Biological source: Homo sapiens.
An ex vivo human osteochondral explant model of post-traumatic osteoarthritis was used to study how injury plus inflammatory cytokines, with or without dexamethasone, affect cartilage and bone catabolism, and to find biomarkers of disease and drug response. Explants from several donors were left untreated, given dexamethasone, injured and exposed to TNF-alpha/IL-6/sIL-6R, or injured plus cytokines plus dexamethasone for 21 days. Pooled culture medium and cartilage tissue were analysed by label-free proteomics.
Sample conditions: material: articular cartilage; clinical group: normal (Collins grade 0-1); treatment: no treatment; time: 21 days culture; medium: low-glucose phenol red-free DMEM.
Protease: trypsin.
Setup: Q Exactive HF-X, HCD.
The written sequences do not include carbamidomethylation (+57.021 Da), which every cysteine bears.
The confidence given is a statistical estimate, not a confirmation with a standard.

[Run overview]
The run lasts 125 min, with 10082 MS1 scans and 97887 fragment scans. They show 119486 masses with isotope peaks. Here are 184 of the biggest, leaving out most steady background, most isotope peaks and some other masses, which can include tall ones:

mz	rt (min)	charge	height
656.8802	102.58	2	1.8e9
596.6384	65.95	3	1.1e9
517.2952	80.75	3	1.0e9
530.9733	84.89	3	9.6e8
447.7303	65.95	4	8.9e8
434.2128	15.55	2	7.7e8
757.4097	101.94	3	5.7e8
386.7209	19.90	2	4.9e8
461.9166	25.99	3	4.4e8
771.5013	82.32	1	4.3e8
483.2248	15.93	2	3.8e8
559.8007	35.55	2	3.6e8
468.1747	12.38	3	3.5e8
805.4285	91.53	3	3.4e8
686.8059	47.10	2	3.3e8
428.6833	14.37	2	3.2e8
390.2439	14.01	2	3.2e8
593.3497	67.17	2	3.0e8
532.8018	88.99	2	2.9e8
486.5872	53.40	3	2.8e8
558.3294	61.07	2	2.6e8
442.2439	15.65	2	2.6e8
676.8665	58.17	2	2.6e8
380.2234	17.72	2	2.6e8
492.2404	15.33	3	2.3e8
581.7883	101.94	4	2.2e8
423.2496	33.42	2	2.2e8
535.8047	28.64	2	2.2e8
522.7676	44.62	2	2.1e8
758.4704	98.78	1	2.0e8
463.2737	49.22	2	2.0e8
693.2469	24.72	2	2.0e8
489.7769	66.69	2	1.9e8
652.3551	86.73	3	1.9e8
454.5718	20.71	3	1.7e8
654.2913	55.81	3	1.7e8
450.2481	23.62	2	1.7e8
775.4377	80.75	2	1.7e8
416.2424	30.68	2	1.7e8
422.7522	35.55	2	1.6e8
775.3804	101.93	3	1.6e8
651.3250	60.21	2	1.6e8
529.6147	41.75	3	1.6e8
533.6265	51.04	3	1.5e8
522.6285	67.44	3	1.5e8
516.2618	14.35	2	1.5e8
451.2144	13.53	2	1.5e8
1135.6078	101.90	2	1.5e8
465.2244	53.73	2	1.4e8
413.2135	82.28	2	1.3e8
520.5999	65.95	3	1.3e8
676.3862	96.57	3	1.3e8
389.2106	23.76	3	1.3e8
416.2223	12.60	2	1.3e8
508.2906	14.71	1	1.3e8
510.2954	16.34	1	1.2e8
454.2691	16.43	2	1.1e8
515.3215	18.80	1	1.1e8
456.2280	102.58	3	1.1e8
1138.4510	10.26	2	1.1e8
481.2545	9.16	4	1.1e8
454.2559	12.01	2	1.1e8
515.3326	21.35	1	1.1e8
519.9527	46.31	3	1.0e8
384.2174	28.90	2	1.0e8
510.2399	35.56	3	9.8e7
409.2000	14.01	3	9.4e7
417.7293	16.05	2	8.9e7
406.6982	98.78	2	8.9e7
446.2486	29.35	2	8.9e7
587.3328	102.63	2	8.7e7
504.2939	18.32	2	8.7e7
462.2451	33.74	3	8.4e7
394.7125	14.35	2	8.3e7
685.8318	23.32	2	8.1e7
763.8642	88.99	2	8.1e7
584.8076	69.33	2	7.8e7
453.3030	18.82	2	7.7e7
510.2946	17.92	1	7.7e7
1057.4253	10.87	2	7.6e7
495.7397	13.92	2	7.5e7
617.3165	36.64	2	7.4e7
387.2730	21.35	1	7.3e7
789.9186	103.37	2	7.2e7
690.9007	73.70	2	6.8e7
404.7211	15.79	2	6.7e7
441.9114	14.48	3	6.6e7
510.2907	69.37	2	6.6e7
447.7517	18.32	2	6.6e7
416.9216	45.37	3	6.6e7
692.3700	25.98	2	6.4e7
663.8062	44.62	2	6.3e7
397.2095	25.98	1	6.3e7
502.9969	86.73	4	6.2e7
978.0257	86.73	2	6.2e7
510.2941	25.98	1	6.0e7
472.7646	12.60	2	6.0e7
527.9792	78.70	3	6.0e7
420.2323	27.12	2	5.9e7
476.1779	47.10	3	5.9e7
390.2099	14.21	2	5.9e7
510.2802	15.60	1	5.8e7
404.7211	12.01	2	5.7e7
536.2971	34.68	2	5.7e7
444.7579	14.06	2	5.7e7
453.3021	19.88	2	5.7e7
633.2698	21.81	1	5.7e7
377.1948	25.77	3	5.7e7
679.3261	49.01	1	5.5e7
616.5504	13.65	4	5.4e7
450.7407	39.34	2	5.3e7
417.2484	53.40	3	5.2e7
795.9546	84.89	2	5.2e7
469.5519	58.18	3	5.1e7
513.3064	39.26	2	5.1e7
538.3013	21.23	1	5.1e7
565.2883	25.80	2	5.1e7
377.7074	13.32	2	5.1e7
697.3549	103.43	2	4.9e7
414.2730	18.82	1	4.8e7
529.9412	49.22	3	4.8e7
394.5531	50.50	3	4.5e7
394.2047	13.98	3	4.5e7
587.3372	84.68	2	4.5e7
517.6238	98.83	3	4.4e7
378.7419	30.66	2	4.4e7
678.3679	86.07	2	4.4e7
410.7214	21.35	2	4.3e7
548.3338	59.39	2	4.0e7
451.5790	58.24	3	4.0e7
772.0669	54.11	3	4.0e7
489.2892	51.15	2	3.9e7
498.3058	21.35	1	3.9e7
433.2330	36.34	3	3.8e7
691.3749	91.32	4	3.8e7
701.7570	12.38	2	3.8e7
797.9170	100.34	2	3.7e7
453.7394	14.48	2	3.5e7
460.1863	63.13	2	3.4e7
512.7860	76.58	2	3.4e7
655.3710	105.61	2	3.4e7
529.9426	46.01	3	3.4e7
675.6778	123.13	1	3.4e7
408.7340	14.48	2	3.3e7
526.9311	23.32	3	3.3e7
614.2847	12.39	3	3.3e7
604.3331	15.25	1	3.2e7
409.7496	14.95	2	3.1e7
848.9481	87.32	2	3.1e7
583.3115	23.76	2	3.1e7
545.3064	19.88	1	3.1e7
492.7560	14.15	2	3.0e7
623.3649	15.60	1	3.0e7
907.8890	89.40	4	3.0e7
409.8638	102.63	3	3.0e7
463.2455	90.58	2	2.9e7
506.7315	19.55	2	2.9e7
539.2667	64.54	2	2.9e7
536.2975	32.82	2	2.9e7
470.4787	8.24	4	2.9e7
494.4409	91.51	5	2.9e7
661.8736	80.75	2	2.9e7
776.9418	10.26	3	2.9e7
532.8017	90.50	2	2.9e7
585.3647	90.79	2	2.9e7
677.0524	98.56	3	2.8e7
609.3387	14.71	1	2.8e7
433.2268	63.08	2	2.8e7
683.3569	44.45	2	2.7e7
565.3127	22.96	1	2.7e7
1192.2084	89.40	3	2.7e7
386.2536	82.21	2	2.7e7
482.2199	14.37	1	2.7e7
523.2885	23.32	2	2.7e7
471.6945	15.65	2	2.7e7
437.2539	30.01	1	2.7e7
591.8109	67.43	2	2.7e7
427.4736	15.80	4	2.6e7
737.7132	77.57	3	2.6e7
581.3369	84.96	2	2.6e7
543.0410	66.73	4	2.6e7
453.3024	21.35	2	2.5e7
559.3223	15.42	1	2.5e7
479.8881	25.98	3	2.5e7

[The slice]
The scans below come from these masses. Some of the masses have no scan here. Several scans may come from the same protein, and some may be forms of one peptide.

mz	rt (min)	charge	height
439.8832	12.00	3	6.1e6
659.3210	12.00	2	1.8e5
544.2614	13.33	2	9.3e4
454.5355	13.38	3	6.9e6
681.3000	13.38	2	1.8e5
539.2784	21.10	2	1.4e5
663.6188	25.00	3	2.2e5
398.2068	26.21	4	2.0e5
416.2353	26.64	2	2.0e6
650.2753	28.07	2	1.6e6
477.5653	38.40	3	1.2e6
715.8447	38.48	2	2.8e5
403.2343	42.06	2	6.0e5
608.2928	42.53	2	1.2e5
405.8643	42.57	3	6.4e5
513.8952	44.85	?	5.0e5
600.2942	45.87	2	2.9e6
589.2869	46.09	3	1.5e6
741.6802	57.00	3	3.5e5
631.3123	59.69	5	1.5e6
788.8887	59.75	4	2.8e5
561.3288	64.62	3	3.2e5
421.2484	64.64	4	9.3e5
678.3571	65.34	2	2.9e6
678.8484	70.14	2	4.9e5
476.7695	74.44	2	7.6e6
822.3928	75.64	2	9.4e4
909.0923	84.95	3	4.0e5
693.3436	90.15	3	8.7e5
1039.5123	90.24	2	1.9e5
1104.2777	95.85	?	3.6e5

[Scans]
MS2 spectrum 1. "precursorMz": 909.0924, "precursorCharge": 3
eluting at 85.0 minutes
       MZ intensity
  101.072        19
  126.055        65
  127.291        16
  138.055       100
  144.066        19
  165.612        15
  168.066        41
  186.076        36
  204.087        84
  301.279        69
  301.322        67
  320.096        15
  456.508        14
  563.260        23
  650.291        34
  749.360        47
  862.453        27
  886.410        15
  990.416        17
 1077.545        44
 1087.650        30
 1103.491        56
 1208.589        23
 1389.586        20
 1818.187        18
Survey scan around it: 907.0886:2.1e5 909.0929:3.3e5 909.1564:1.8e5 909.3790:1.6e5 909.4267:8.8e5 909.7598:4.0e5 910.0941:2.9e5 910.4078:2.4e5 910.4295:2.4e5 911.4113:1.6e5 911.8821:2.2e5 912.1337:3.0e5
Annotated peaks: b10 at 1103.491, y6 at 749.360, y9 at 1077.545, y5 at 650.291, y7 at 862.453, y10 at 1208.589, y4 at 563.260, Q immonium at 101.072, b9 at 990.416
Peptide call: SDDSSRNEVISAQQMSQIVSCEVR (prob. 90%)

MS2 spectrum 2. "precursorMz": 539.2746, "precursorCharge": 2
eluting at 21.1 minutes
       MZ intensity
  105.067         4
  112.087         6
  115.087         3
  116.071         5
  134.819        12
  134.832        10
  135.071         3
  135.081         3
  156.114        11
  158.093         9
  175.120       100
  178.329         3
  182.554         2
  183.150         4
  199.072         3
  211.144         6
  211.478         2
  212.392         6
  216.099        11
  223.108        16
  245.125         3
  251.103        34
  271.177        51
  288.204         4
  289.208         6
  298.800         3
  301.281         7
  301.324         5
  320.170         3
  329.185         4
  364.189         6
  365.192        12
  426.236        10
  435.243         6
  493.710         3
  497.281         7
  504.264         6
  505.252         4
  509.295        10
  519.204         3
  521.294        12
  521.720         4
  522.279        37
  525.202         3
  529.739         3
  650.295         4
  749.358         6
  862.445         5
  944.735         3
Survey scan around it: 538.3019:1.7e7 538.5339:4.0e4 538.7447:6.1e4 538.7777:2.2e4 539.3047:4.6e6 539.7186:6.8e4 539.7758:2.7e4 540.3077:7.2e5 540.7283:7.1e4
Relative to scan 1, the neutral mass is about 1647.72 Da lighter. The peaks in common include scan 1's y5, y6 and y7.
Annotated peaks: y1 at 175.120, b2 at 216.099, y1-NH3 at 158.093, b5-H2O at 497.281, y6 at 749.358, R-NH3 immonium at 112.087, y7 at 862.445, b3 at 329.185, y5 at 650.295, b2-NH3 at 199.072
Peptide call: SQIVSCEVR (prob. 95%)

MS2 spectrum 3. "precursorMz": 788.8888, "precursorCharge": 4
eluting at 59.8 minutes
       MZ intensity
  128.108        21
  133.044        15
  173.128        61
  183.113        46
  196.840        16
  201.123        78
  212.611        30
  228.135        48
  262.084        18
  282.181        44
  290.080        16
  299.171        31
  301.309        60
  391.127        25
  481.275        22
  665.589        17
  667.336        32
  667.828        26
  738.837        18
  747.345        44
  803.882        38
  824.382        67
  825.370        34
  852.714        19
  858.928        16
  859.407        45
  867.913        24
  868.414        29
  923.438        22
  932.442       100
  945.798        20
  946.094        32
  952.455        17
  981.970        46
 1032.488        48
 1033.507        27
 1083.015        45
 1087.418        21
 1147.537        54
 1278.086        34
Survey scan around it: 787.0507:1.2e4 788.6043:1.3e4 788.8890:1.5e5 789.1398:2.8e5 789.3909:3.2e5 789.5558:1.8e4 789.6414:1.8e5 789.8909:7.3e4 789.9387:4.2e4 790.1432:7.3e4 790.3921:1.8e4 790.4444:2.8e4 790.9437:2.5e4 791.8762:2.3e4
Annotated peaks: y15²⁺ at 932.442, b2 at 201.123, y7 at 824.382, a2 at 173.128, y19²⁺ at 1147.537, int. VQ at 228.135, y17²⁺ at 1032.488, b2-H2O at 183.113, y16²⁺ at 981.970, y14-NH3²⁺ at 859.407, y18²⁺ at 1083.015, y12²⁺ at 747.345, b3-H2O at 282.181, y13²⁺ at 803.882, y21²⁺ at 1278.086, y11²⁺ at 667.336, int. VQA at 299.171, y14²⁺ 13C at 868.414, int. TCE at 391.127, y14²⁺ at 867.913, y15-H2O²⁺ at 923.438, b5-H2O at 481.275, y12-NH3²⁺ at 738.837, int. TC at 262.084, y14-H2O²⁺ at 858.928, int. CE at 290.080, C(cam) immonium at 133.044
Peptide call: VTVQAVTCETTVEQLCPFHKPASHCPR (prob. 90%)

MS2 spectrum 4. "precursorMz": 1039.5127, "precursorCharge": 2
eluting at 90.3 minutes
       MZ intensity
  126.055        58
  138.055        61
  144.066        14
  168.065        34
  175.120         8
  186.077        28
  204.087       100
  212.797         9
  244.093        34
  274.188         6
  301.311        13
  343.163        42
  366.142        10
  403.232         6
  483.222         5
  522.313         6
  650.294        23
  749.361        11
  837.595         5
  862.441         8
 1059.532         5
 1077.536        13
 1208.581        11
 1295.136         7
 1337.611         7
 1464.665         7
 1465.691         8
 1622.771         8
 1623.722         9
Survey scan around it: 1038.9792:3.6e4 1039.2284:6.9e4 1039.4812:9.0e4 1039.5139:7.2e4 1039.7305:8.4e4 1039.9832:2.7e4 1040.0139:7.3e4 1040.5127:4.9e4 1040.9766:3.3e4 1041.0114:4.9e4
Compared with scan 1, the neutral mass is about 647.24 Da lighter. The peaks in common include scan 1's y5, y6, y7, y9 and y10. Shifted by that mass: that scan's b9 to 343.163 (b3 here).
Annotated peaks: b3 at 343.163, b2 at 244.093, y5 at 650.294, y9 at 1077.536, y6 at 749.361, y10 at 1208.581, y7 at 862.441, y1 at 175.120, y14 at 1622.771, y2 at 274.188, y3 at 403.232, y9-H2O at 1059.532
Peptide call: NEVISAQQMSQIVSCEVR (prob. 99%)

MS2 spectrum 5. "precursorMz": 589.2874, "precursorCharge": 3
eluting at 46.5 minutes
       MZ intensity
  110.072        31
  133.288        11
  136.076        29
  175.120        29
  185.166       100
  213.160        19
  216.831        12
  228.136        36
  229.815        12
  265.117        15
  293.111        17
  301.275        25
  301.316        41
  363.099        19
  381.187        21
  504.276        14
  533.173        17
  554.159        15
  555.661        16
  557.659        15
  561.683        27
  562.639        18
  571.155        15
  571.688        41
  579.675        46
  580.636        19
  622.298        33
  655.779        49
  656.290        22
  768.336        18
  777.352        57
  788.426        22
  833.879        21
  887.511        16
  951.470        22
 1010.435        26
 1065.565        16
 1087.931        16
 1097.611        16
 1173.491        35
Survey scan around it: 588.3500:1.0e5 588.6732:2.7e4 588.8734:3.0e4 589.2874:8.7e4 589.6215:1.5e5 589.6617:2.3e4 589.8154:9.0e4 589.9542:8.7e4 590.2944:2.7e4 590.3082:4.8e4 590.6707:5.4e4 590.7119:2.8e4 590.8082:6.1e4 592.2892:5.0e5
Annotated peaks: a2 at 185.166, y13²⁺ at 777.352, y10²⁺ at 655.779, y9 at 1173.491, y5 at 622.298, H immonium at 110.072, Y immonium at 136.076, y1 at 175.120, y8 at 1010.435, y14²⁺ at 833.879, int. GSVH at 381.187, b2 at 213.160, y13-H2O²⁺ at 768.336, int. YE at 293.111, int. YE-CO at 265.117
Peptide call: VIGSVHYEMQSSICR (prob. 99%)

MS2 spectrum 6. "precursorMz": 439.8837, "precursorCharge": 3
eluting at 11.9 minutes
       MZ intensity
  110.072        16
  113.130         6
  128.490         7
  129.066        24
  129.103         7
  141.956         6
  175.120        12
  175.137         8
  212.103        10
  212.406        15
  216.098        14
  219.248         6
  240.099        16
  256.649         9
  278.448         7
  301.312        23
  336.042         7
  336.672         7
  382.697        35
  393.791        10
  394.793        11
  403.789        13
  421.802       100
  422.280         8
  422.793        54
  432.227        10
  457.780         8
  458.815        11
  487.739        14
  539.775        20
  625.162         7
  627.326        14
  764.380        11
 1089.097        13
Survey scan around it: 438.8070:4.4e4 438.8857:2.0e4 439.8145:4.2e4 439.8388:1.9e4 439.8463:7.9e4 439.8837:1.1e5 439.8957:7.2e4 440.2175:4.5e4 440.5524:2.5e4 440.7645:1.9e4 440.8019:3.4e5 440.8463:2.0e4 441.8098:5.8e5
Annotated peaks: y6²⁺ at 382.697, y9²⁺ at 539.775, H immonium at 110.072, b2 at 240.099, y5 at 627.326, y8-NH3²⁺ at 487.739, y1 at 175.120, y6 at 764.380, y7²⁺ at 432.227, a2 at 212.103, y4²⁺ at 256.649
Peptide call: (-17.03)-QQSQVHDTHVR (prob. 99%)

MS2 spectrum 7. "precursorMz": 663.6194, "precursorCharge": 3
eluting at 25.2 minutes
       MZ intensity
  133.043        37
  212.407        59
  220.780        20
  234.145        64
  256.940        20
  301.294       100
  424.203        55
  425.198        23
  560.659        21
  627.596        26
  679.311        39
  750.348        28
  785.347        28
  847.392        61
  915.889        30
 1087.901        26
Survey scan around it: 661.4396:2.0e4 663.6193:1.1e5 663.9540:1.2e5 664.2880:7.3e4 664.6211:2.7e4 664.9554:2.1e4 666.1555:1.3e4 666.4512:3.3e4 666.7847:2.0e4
Annotated peaks: y2 at 234.145, y8 at 847.392, y8²⁺ at 424.203, y6 at 679.311, C(cam) immonium at 133.043, y15²⁺ at 915.889, y7 at 750.348, y13²⁺ at 785.347
Peptide call: GTTCNRYECPAGCLDSK (prob. 90%)

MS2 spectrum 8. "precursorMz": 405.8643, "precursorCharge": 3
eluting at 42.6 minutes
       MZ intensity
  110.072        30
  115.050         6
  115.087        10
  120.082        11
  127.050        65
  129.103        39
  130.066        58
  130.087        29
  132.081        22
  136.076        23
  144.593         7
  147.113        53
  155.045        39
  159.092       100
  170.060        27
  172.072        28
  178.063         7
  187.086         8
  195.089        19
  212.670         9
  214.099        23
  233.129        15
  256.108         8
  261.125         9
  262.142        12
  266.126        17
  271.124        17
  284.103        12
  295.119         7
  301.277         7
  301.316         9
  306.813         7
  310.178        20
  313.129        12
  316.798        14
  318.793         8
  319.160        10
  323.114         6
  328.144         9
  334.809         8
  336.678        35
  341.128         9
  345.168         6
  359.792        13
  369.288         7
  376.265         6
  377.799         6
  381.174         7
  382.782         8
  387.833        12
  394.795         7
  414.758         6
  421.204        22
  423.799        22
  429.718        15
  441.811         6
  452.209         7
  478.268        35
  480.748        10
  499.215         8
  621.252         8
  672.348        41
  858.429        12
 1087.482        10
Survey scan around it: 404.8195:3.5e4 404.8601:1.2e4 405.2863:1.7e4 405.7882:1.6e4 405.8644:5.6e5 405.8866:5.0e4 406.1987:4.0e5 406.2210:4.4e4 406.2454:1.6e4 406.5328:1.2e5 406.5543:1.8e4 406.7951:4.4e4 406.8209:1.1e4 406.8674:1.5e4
Annotated peaks: W immonium at 159.092, y1 at 147.113, y6 at 672.348, b2-NH3 at 155.045, y1-H2O at 129.103, y4 at 478.268, y6²⁺ at 336.678, H immonium at 110.072, y1-NH3 at 130.087, b2 at 172.072, Y immonium at 136.076, y7-NH3²⁺ at 421.204, y2 at 310.178, int. GH at 195.089, int. GHA at 266.126, int. PY-CO at 233.129, y7²⁺ at 429.718, y7 at 858.429, b3-NH3 at 341.128, int. PY at 261.125, int. WGHA at 452.209
Peptide call: GNWWGHAPYK (prob. 99%)

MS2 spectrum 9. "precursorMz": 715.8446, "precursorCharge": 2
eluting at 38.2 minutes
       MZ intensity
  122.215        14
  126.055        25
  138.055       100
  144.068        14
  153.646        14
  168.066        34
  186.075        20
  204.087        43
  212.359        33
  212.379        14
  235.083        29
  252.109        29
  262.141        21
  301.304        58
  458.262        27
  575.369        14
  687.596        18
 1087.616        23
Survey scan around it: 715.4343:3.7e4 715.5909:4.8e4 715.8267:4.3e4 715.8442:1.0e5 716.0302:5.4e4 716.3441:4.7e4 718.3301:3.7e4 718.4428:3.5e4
Annotated peaks: b2-NH3 at 235.083, b2 at 252.109, y4 at 458.262, y2 at 262.141
Peptide call: NHGGYVDVMPVDK (prob. 90%)

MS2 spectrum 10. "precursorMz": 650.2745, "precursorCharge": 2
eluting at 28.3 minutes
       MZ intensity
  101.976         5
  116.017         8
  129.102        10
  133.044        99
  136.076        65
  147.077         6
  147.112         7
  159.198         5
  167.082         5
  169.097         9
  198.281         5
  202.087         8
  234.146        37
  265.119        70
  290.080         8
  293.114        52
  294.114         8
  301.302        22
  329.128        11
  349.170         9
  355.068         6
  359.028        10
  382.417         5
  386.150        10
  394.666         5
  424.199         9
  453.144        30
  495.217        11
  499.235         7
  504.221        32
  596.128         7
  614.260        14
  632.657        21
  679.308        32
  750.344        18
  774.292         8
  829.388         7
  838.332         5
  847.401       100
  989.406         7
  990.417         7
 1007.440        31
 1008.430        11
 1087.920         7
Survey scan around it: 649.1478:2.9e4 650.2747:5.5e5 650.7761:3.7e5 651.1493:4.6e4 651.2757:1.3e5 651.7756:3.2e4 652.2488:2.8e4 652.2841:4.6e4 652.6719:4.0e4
Compared with scan 7, the neutral mass is about 689.30 Da lighter. Recurring here: that scan's y2, y6, y7, y8 and y8²⁺.
Annotated peaks: y8 at 847.401, C(cam) immonium at 133.044, a2 at 265.119, Y immonium at 136.076, b2 at 293.114, y2 at 234.146, y9²⁺ at 504.221, y6 at 679.308, y9 at 1007.440, b3 at 453.144, y7 at 750.344, int. PAGCLD at 614.260, y9-H2O²⁺ at 495.217, int. CPA at 329.128, int. CPAG at 386.150, y1-H2O at 129.102, y8²⁺ at 424.199, int. PA at 169.097, y3 at 349.170, int. EC at 290.080, int. PAGCL at 499.235, y9-NH3 at 990.417, y9-H2O at 989.406, y8-H2O at 829.388, y1 at 147.112
Peptide call: YECPAGCLDSK (prob. 99%)

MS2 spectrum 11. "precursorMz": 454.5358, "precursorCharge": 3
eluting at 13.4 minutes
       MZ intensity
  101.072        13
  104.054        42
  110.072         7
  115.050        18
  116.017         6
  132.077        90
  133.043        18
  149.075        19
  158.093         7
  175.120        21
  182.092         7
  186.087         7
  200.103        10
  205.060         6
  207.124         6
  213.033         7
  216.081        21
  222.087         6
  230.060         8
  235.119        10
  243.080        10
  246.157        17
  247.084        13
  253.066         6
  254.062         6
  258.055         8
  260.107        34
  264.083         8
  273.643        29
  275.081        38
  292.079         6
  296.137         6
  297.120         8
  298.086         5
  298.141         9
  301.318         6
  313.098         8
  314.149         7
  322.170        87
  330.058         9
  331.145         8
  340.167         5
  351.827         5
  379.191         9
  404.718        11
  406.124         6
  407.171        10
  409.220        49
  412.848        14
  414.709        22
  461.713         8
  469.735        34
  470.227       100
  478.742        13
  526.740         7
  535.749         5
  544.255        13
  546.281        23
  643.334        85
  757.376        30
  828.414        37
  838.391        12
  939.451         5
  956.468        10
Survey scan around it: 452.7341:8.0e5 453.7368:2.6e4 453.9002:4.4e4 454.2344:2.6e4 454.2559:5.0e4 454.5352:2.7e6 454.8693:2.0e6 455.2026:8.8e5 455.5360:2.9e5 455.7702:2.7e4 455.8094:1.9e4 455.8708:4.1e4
Annotated peaks: y8-NH3²⁺ at 470.227, y5²⁺ at 322.170, y5 at 643.334, y3 at 409.220, M immonium at 104.054, b2 at 275.081, y7 at 828.414, int. MQ at 260.107, y6 at 757.376, y4²⁺ at 273.643, y4 at 546.281, y7²⁺ at 414.709, y1 at 175.120, C(cam) immonium at 133.043, y2 at 246.157, Q immonium at 101.072, y8²⁺ at 478.742, y9²⁺ at 544.255, a2 at 247.084, int. PH at 235.119, int. QA at 200.103, y8 at 956.468, y6²⁺ at 379.191, int. MQA at 331.145, int. CM-CO at 264.083, b2-NH3 at 258.055, y1-NH3 at 158.093, int. AN at 186.087, H immonium at 110.072, int. QAN at 314.149, int. CM at 292.079, b3 at 406.124, int. PH-CO at 207.124, y8-NH3 at 939.451, y9-NH3²⁺ at 535.749
Peptide call: NCMQANPHYAR (prob. 99%)

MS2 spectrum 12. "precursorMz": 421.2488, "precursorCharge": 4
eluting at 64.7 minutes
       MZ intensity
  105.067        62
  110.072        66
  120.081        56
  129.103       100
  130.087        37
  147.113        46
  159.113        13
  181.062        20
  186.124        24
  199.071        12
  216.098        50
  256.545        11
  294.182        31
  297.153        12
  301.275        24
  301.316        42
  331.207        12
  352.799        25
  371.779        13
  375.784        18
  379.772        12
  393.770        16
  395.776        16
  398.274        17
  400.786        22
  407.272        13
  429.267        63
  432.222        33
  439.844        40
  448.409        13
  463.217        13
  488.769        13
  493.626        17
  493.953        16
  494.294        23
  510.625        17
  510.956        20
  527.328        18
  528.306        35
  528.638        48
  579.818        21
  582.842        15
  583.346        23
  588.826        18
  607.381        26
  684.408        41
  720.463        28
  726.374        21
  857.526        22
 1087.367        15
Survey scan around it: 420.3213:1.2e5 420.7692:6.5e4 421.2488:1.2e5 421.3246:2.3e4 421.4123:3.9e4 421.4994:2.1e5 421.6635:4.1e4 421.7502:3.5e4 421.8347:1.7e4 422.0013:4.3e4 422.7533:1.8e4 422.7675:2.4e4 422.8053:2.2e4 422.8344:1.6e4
Annotated peaks: y1-H2O at 129.103, H immonium at 110.072, y7²⁺ at 429.267, F immonium at 120.081, int. SQ at 216.098, y14³⁺ 13C at 528.638, y1 at 147.113, y12²⁺ at 684.408, y1-NH3 at 130.087, y14³⁺ at 528.306, y2 at 294.182, y6 at 720.463, y5 at 607.381, int. GK at 186.124, y4 at 494.294, y7 at 857.526, b7 at 726.374, y9²⁺ at 527.328, y10-H2O²⁺ at 582.842, a2 at 159.113, y3 at 407.272, b3-H2O at 297.153
Peptide call: VSQGKEPVHLLSLFK (prob. 99%)

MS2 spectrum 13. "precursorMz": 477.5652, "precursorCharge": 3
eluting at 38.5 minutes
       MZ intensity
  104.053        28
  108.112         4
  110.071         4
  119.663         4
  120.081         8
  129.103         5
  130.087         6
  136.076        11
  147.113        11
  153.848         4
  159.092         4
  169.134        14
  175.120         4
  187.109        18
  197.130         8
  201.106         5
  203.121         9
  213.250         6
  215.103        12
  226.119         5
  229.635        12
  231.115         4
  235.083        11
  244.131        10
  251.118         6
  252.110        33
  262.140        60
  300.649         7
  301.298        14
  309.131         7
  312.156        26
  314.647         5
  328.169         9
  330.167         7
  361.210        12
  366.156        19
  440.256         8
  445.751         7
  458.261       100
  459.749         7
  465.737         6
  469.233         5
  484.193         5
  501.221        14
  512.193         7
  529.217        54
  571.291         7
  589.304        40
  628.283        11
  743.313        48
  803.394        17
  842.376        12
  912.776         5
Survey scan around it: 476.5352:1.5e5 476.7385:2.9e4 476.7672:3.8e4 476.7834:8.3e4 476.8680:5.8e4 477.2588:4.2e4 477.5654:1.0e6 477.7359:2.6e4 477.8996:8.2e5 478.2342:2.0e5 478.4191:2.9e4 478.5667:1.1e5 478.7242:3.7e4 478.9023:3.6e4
The same neutral mass as scan 9, in a different charge state and at about the same time. Recurring here: scan 9's b2, y2 and y4.
Annotated peaks: y4 at 458.261, y2 at 262.140, b5 at 529.217, b7 at 743.313, y5 at 589.304, b2 at 252.110, M immonium at 104.053, int. PVD at 312.156, b4 at 366.156, int. VD-CO at 187.109, y7 at 803.394, int. PV-CO at 169.134, a5 at 501.221, b8 at 842.376, y4²⁺ at 229.635, int. VD at 215.103, y3 at 361.210, b2-NH3 at 235.083, Y immonium at 136.076, b6 at 628.283, y1 at 147.113, y2-H2O at 244.131, int. VMP at 328.169, int. VM-CO at 203.121, y4-H2O at 440.256, int. PV at 197.130, b5-NH3 at 512.193, b3 at 309.131, y5-H2O at 571.291, y1-NH3 at 130.087, y1-H2O at 129.103, b6²⁺ at 314.647, int. VM at 231.115, H immonium at 110.071
Peptide call: NHGGYVDVMPVDK (prob. 99%)

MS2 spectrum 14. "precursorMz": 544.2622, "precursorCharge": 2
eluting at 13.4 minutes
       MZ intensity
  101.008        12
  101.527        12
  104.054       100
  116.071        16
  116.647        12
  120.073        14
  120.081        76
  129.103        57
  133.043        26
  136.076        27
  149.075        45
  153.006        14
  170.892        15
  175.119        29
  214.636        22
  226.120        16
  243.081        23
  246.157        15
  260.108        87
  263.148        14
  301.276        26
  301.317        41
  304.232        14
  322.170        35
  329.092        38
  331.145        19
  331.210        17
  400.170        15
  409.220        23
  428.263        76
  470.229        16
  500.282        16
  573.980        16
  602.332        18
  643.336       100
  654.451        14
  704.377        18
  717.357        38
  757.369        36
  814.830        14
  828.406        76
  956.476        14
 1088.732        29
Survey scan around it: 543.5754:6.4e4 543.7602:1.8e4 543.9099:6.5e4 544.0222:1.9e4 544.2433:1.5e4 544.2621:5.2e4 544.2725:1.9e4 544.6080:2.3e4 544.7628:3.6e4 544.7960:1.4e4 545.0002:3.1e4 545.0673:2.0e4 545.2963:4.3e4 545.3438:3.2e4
Relative to scan 11, the neutral mass is about 274.08 Da lighter. Recurring here: that scan's y1, y2, y3, y5, y5²⁺, y6, y7 and y8.
Annotated peaks: M immonium at 104.054, y5 at 643.336, b2 at 260.108, y7 at 828.406, y6 at 757.369, y5²⁺ at 322.170, y1 at 175.119, Y immonium at 136.076, y3 at 409.220, b2-NH3 at 243.081, b3 at 331.145, y8-NH3²⁺ at 470.229, y2 at 246.157, y8 at 956.476
Peptide call: MQANPHYAR (prob. 99%)

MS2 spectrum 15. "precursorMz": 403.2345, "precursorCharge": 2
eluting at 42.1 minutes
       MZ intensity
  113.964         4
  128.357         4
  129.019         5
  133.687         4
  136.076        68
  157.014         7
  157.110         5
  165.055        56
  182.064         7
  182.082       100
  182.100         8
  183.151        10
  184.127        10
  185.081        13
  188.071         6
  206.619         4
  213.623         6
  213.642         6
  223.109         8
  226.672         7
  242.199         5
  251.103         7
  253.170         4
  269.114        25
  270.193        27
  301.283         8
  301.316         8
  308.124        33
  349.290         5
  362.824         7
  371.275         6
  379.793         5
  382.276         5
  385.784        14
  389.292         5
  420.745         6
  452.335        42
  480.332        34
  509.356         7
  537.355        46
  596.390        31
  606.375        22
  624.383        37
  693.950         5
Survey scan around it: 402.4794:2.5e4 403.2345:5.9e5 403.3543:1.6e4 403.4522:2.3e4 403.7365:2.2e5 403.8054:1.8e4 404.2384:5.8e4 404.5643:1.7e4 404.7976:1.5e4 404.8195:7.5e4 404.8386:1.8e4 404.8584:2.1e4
Annotated peaks: y1 at 182.082, Y immonium at 136.076, b5 at 537.355, a4 at 452.335, b6 at 624.383, b4 at 480.332, y3-H2O at 308.124, a6 at 596.390, b2 at 270.193, y2 at 269.114, b6-H2O at 606.375, a5 at 509.356, y2-H2O at 251.103, a2 at 242.199, b2-NH3 at 253.170
Peptide call: RLPIGSY (prob. 95%)

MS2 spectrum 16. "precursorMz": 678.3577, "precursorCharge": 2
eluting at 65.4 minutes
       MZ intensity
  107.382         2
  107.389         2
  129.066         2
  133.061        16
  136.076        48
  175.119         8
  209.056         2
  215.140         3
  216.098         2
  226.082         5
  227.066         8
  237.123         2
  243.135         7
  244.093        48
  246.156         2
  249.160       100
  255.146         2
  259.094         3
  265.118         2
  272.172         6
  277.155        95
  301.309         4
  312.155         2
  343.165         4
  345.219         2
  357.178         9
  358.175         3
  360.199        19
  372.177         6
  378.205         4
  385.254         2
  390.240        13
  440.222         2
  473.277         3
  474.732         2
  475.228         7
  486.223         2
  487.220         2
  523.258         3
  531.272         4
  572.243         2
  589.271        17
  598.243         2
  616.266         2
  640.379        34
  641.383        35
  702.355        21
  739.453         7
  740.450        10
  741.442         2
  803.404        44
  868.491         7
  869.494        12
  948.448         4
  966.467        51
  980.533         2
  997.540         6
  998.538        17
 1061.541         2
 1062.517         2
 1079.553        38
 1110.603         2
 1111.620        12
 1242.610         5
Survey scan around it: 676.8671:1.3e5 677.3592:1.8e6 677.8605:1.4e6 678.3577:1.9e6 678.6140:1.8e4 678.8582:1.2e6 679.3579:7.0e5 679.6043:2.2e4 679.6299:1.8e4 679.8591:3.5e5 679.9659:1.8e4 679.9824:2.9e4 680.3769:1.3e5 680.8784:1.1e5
Annotated peaks: a2 at 249.160, b2 at 277.155, y8 at 966.467, Y immonium at 136.076, y7 at 803.404, y9 at 1079.553, y6 at 702.355, y3 at 360.199, y5 at 589.271, b3 at 390.240, y1 at 175.119, y4 at 475.228, y10 at 1242.610, int. LYT at 378.205, y9-H2O²⁺ at 531.272, y8-H2O at 948.448, y6-NH3²⁺ at 343.165, int. TL at 215.140, int. YLY at 440.222, int. YT at 265.118, y8-H2O²⁺ at 474.732, y2 at 246.156, y9-H2O at 1061.541, int. YT-CO at 237.123, y9-NH3 at 1062.517, y5-NH3 at 572.243
Peptide call: IYLYTLNDNAR (prob. 99%)
Probably mixed in: NQLEEVPSALPR [z=2] - y2 at 272.172, y3 at 385.254, y6 at 640.379, y7 at 739.453, y8 at 868.491, y9 at 997.540

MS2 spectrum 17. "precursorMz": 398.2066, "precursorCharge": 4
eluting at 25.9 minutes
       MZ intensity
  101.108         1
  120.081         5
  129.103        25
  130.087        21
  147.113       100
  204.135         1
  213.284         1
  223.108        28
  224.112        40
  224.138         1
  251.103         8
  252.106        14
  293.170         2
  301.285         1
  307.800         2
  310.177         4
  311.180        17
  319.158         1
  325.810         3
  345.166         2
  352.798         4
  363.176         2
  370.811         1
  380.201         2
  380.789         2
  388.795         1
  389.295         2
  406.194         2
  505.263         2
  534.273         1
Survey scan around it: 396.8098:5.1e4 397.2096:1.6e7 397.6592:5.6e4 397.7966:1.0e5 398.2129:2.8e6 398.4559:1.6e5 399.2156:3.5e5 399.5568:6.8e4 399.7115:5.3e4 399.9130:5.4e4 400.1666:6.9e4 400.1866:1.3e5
Annotated peaks: y1 at 147.113, y1-H2O at 129.103, y1-NH3 at 130.087, F immonium at 120.081, y4 at 406.194, b3-H2O at 363.176, y5 at 505.263, a1 at 101.108, y2 at 204.135, b10-H2O²⁺ at 534.273
Peptide call: KDHSGQVFSVVSN(+0.98)GK (prob. 80%)

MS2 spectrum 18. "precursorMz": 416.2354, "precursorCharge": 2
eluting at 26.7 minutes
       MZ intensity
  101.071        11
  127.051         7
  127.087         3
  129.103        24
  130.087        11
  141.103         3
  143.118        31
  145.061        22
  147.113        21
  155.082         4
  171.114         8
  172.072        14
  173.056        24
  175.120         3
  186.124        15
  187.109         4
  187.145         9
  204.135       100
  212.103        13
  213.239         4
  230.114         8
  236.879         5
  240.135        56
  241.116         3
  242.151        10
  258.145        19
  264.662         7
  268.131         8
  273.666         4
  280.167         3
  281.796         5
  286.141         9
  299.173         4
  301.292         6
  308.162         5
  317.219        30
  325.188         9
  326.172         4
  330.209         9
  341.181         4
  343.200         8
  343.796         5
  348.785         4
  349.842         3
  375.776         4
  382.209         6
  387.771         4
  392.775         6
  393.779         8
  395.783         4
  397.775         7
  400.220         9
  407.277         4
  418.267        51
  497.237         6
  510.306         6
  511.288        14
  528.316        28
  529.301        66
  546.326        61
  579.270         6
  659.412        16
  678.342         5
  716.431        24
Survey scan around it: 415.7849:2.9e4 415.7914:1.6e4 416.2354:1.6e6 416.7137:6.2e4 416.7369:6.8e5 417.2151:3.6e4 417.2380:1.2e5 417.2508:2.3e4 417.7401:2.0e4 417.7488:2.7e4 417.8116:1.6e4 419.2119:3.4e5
Annotated peaks: y2 at 204.135, y5-NH3 at 529.301, y5 at 546.326, y4 at 418.267, int. GI-CO at 143.118, y3 at 317.219, y5-H2O at 528.316, y1-H2O at 129.103, b2 at 173.056, y7 at 716.431, a2 at 145.061, y1 at 147.113, a3 at 258.145, y6 at 659.412, y2-H2O at 186.124, int. QT-H2O at 212.103, Q immonium at 101.071, y1-NH3 at 130.087, int. IQ at 242.151, b3 at 286.141, y6²⁺ at 330.209, int. GIQT at 400.220, int. IQT-H2O at 325.188, int. QT at 230.114, b3-H2O at 268.131, int. IQT at 343.200, int. GI at 171.114, y5-H2O²⁺ at 264.662, b5-H2O at 497.237, y2-NH3 at 187.109, y5²⁺ at 273.666, int. GIQ at 299.173
Peptide call: N(+0.98)GIQTIGK (prob. 99%)

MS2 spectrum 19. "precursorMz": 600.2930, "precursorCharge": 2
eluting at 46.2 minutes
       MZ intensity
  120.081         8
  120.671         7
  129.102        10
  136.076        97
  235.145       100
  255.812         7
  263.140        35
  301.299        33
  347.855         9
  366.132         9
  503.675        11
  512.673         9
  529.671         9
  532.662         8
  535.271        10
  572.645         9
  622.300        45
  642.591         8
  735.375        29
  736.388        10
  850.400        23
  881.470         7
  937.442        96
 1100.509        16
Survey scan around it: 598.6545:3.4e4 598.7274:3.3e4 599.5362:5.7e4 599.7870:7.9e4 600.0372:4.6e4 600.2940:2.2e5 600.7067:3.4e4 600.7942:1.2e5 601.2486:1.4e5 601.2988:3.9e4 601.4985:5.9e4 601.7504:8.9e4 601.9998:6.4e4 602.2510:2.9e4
Annotated peaks: a2 at 235.145, Y immonium at 136.076, y8 at 937.442, y5 at 622.300, b2 at 263.140, y6 at 735.375, y9 at 1100.509, y4 at 535.271, int. YSD at 366.132
Peptide call: VYSDLSSICR (prob. 99%)

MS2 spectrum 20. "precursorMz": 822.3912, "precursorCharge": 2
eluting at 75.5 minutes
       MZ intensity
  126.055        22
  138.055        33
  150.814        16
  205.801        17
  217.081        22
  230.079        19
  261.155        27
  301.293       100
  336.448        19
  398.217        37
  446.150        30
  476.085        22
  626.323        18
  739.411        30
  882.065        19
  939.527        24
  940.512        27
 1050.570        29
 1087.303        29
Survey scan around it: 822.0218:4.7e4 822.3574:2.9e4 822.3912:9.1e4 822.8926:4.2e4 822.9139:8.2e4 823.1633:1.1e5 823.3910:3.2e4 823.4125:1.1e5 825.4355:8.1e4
Annotated peaks: y3 at 398.217, y6 at 739.411, b4 at 446.150, y2 at 261.155, y8 at 939.527, b2 at 217.081, int. DN at 230.079, y5 at 626.323
Peptide call: TDNDMQSILDLHNK (prob. 99%)

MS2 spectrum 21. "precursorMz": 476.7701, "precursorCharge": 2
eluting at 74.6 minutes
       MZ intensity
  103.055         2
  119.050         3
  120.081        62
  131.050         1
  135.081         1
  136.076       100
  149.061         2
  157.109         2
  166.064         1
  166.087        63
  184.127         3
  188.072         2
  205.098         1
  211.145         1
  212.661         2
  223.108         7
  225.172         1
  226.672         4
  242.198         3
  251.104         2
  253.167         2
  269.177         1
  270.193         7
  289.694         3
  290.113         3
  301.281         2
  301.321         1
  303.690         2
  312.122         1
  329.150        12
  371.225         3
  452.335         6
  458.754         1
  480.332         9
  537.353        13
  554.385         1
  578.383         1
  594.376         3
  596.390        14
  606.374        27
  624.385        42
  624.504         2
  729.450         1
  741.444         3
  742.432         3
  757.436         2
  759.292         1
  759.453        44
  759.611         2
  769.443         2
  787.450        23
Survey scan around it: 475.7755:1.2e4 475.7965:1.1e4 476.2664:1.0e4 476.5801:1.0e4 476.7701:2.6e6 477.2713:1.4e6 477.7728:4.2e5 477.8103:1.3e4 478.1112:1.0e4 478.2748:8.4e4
Against scan 15, this peptide measures about 147.07 Da heavier. The peaks in common include scan 15's b2, b4, b5 and b6. Moved by the same mass: that scan's y1 to 329.150 (y2 here).
Annotated peaks: Y immonium at 136.076, y1 at 166.087, F immonium at 120.081, a7 at 759.453, b6 at 624.385, b6-H2O at 606.374, b7 at 787.450, a6 at 596.390, b5 at 537.353, y2 at 329.150, b4 at 480.332, b2 at 270.193, int. SY-CO at 223.108, a4 at 452.335, a2 at 242.198, b2-NH3 at 253.167, int. SY at 251.104, b7-H2O at 769.443, b6-H2O²⁺ at 303.690, int. LP at 211.145, b5²⁺ at 269.177
Peptide call: RLPIGSYF (prob. 99%)

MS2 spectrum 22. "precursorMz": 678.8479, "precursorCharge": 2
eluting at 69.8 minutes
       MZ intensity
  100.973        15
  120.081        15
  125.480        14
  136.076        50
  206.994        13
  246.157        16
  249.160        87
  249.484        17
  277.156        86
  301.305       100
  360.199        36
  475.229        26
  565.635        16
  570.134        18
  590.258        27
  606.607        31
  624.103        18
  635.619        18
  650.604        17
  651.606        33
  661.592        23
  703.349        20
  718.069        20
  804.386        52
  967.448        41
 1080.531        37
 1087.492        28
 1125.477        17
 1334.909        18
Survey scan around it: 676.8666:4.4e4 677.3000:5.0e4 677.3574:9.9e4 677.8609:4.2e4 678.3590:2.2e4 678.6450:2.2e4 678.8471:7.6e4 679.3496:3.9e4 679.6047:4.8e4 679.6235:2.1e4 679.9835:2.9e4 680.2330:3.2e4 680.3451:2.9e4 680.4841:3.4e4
Relative to scan 16, the neutral mass is about 0.98 Da heavier. The peaks in common include that scan's b2, y2, y3 and y4. Moved by the same mass: scan 16's y5 to 590.258, y6 to 703.349, y7 to 804.386, y8 to 967.448, y9 to 1080.531.
Annotated peaks: a2 at 249.160, b2 at 277.156, y7 at 804.386, Y immonium at 136.076, y8 at 967.448, y9 at 1080.531, y3 at 360.199, y5 at 590.258, y4 at 475.229, y6 at 703.349, y2 at 246.157
Peptide call: IYLYTLN(+0.98)DNAR (prob. 98%)

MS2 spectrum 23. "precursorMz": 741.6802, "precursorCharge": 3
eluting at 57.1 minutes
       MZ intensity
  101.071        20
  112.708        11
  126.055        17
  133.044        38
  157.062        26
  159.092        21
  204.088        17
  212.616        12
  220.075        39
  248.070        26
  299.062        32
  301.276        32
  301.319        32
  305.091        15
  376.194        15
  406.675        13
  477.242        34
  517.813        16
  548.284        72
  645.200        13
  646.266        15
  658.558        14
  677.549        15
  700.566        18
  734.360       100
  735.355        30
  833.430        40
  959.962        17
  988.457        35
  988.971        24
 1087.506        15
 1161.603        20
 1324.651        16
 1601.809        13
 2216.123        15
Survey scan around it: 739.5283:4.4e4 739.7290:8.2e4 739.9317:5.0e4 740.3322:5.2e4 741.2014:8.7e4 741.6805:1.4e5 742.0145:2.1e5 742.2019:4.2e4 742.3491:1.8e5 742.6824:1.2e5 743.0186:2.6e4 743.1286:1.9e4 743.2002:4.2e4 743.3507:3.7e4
Annotated peaks: y6 at 734.360, y5 at 548.284, y7 at 833.430, a2 at 220.075, a1 at 133.044, y4 at 477.242, b2 at 248.070, W immonium at 159.092, y10 at 1161.603, Q immonium at 101.071, y16²⁺ at 959.962, y11 at 1324.651, b3 at 305.091, b11²⁺ at 646.266, y3 at 376.194
Peptide call: CSGPVCTHYTQVVWATSNR (prob. 99%)

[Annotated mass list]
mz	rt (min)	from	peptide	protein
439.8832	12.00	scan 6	(-17.03)-QQSQVHDTHVR	CRISPLD1
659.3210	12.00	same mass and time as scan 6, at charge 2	(-17.03)-QQSQVHDTHVR	CRISPLD1
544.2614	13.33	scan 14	MQANPHYAR	CRISPLD1
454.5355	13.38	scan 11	NCMQANPHYAR	CRISPLD1
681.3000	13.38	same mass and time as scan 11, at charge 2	NCMQANPHYAR	CRISPLD1
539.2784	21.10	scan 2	SQIVSCEVR	CRISPLD1
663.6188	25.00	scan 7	GTTCNRYECPAGCLDSK	CRISPLD1
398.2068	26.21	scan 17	KDHSGQVFSVVSN(+0.98)GK (uncertain)	THBS1, if the peptide is right
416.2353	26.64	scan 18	N(+0.98)GIQTIGK	CRISPLD1
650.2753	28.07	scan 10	YECPAGCLDSK	CRISPLD1
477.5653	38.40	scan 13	NHGGYVDVMPVDK	CRISPLD1
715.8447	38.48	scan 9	NHGGYVDVMPVDK	CRISPLD1
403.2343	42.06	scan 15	RLPIGSY	OGN
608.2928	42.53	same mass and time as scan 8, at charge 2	GNWWGHAPYK	CRISPLD1
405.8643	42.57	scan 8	GNWWGHAPYK	CRISPLD1
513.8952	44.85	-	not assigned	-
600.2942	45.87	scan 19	VYSDLSSICR	CRISPLD1
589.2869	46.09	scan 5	VIGSVHYEMQSSICR	CRISPLD1
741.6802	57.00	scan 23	CSGPVCTHYTQVVWATSNR	CRISPLD1
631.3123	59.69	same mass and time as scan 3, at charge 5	VTVQAVTCETTVEQLCPFHKPASHCPR	CRISPLD1
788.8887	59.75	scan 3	VTVQAVTCETTVEQLCPFHKPASHCPR	CRISPLD1
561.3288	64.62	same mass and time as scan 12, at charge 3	VSQGKEPVHLLSLFK	SCIN
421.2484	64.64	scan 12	VSQGKEPVHLLSLFK	SCIN
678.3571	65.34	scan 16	IYLYTLNDNAR	FN1
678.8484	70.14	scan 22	IYLYTLN(+0.98)DNAR	FN1
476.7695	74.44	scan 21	RLPIGSYF	OGN
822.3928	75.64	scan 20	TDNDMQSILDLHNK	CRISPLD1
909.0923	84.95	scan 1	SDDSSRNEVISAQQMSQIVSCEVR	CRISPLD1
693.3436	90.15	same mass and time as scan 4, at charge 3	NEVISAQQMSQIVSCEVR	CRISPLD1
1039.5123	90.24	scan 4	NEVISAQQMSQIVSCEVR	CRISPLD1
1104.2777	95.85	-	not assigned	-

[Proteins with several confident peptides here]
- Scans 1, 2, 3, 4, 5, 6, 7, 8, 9, 10, 11, 13, 14, 18, 19, 20 and 23: 16 peptides of Cysteine-rich secretory protein LCCL domain-containing 1 (CRISPLD1, Q9H336). These scans cover residues 58-71, 160-178, 210-219, 262-272, 275-298, 305-321, 324-338, 370-377, 389-415, 421-431, 437-446 and 456-468 of its 500 residues.
- Scans 15 and 21: 2 peptides of Mimecan (OGN, P20774). These scans cover residues 291-298 of its 298 residues.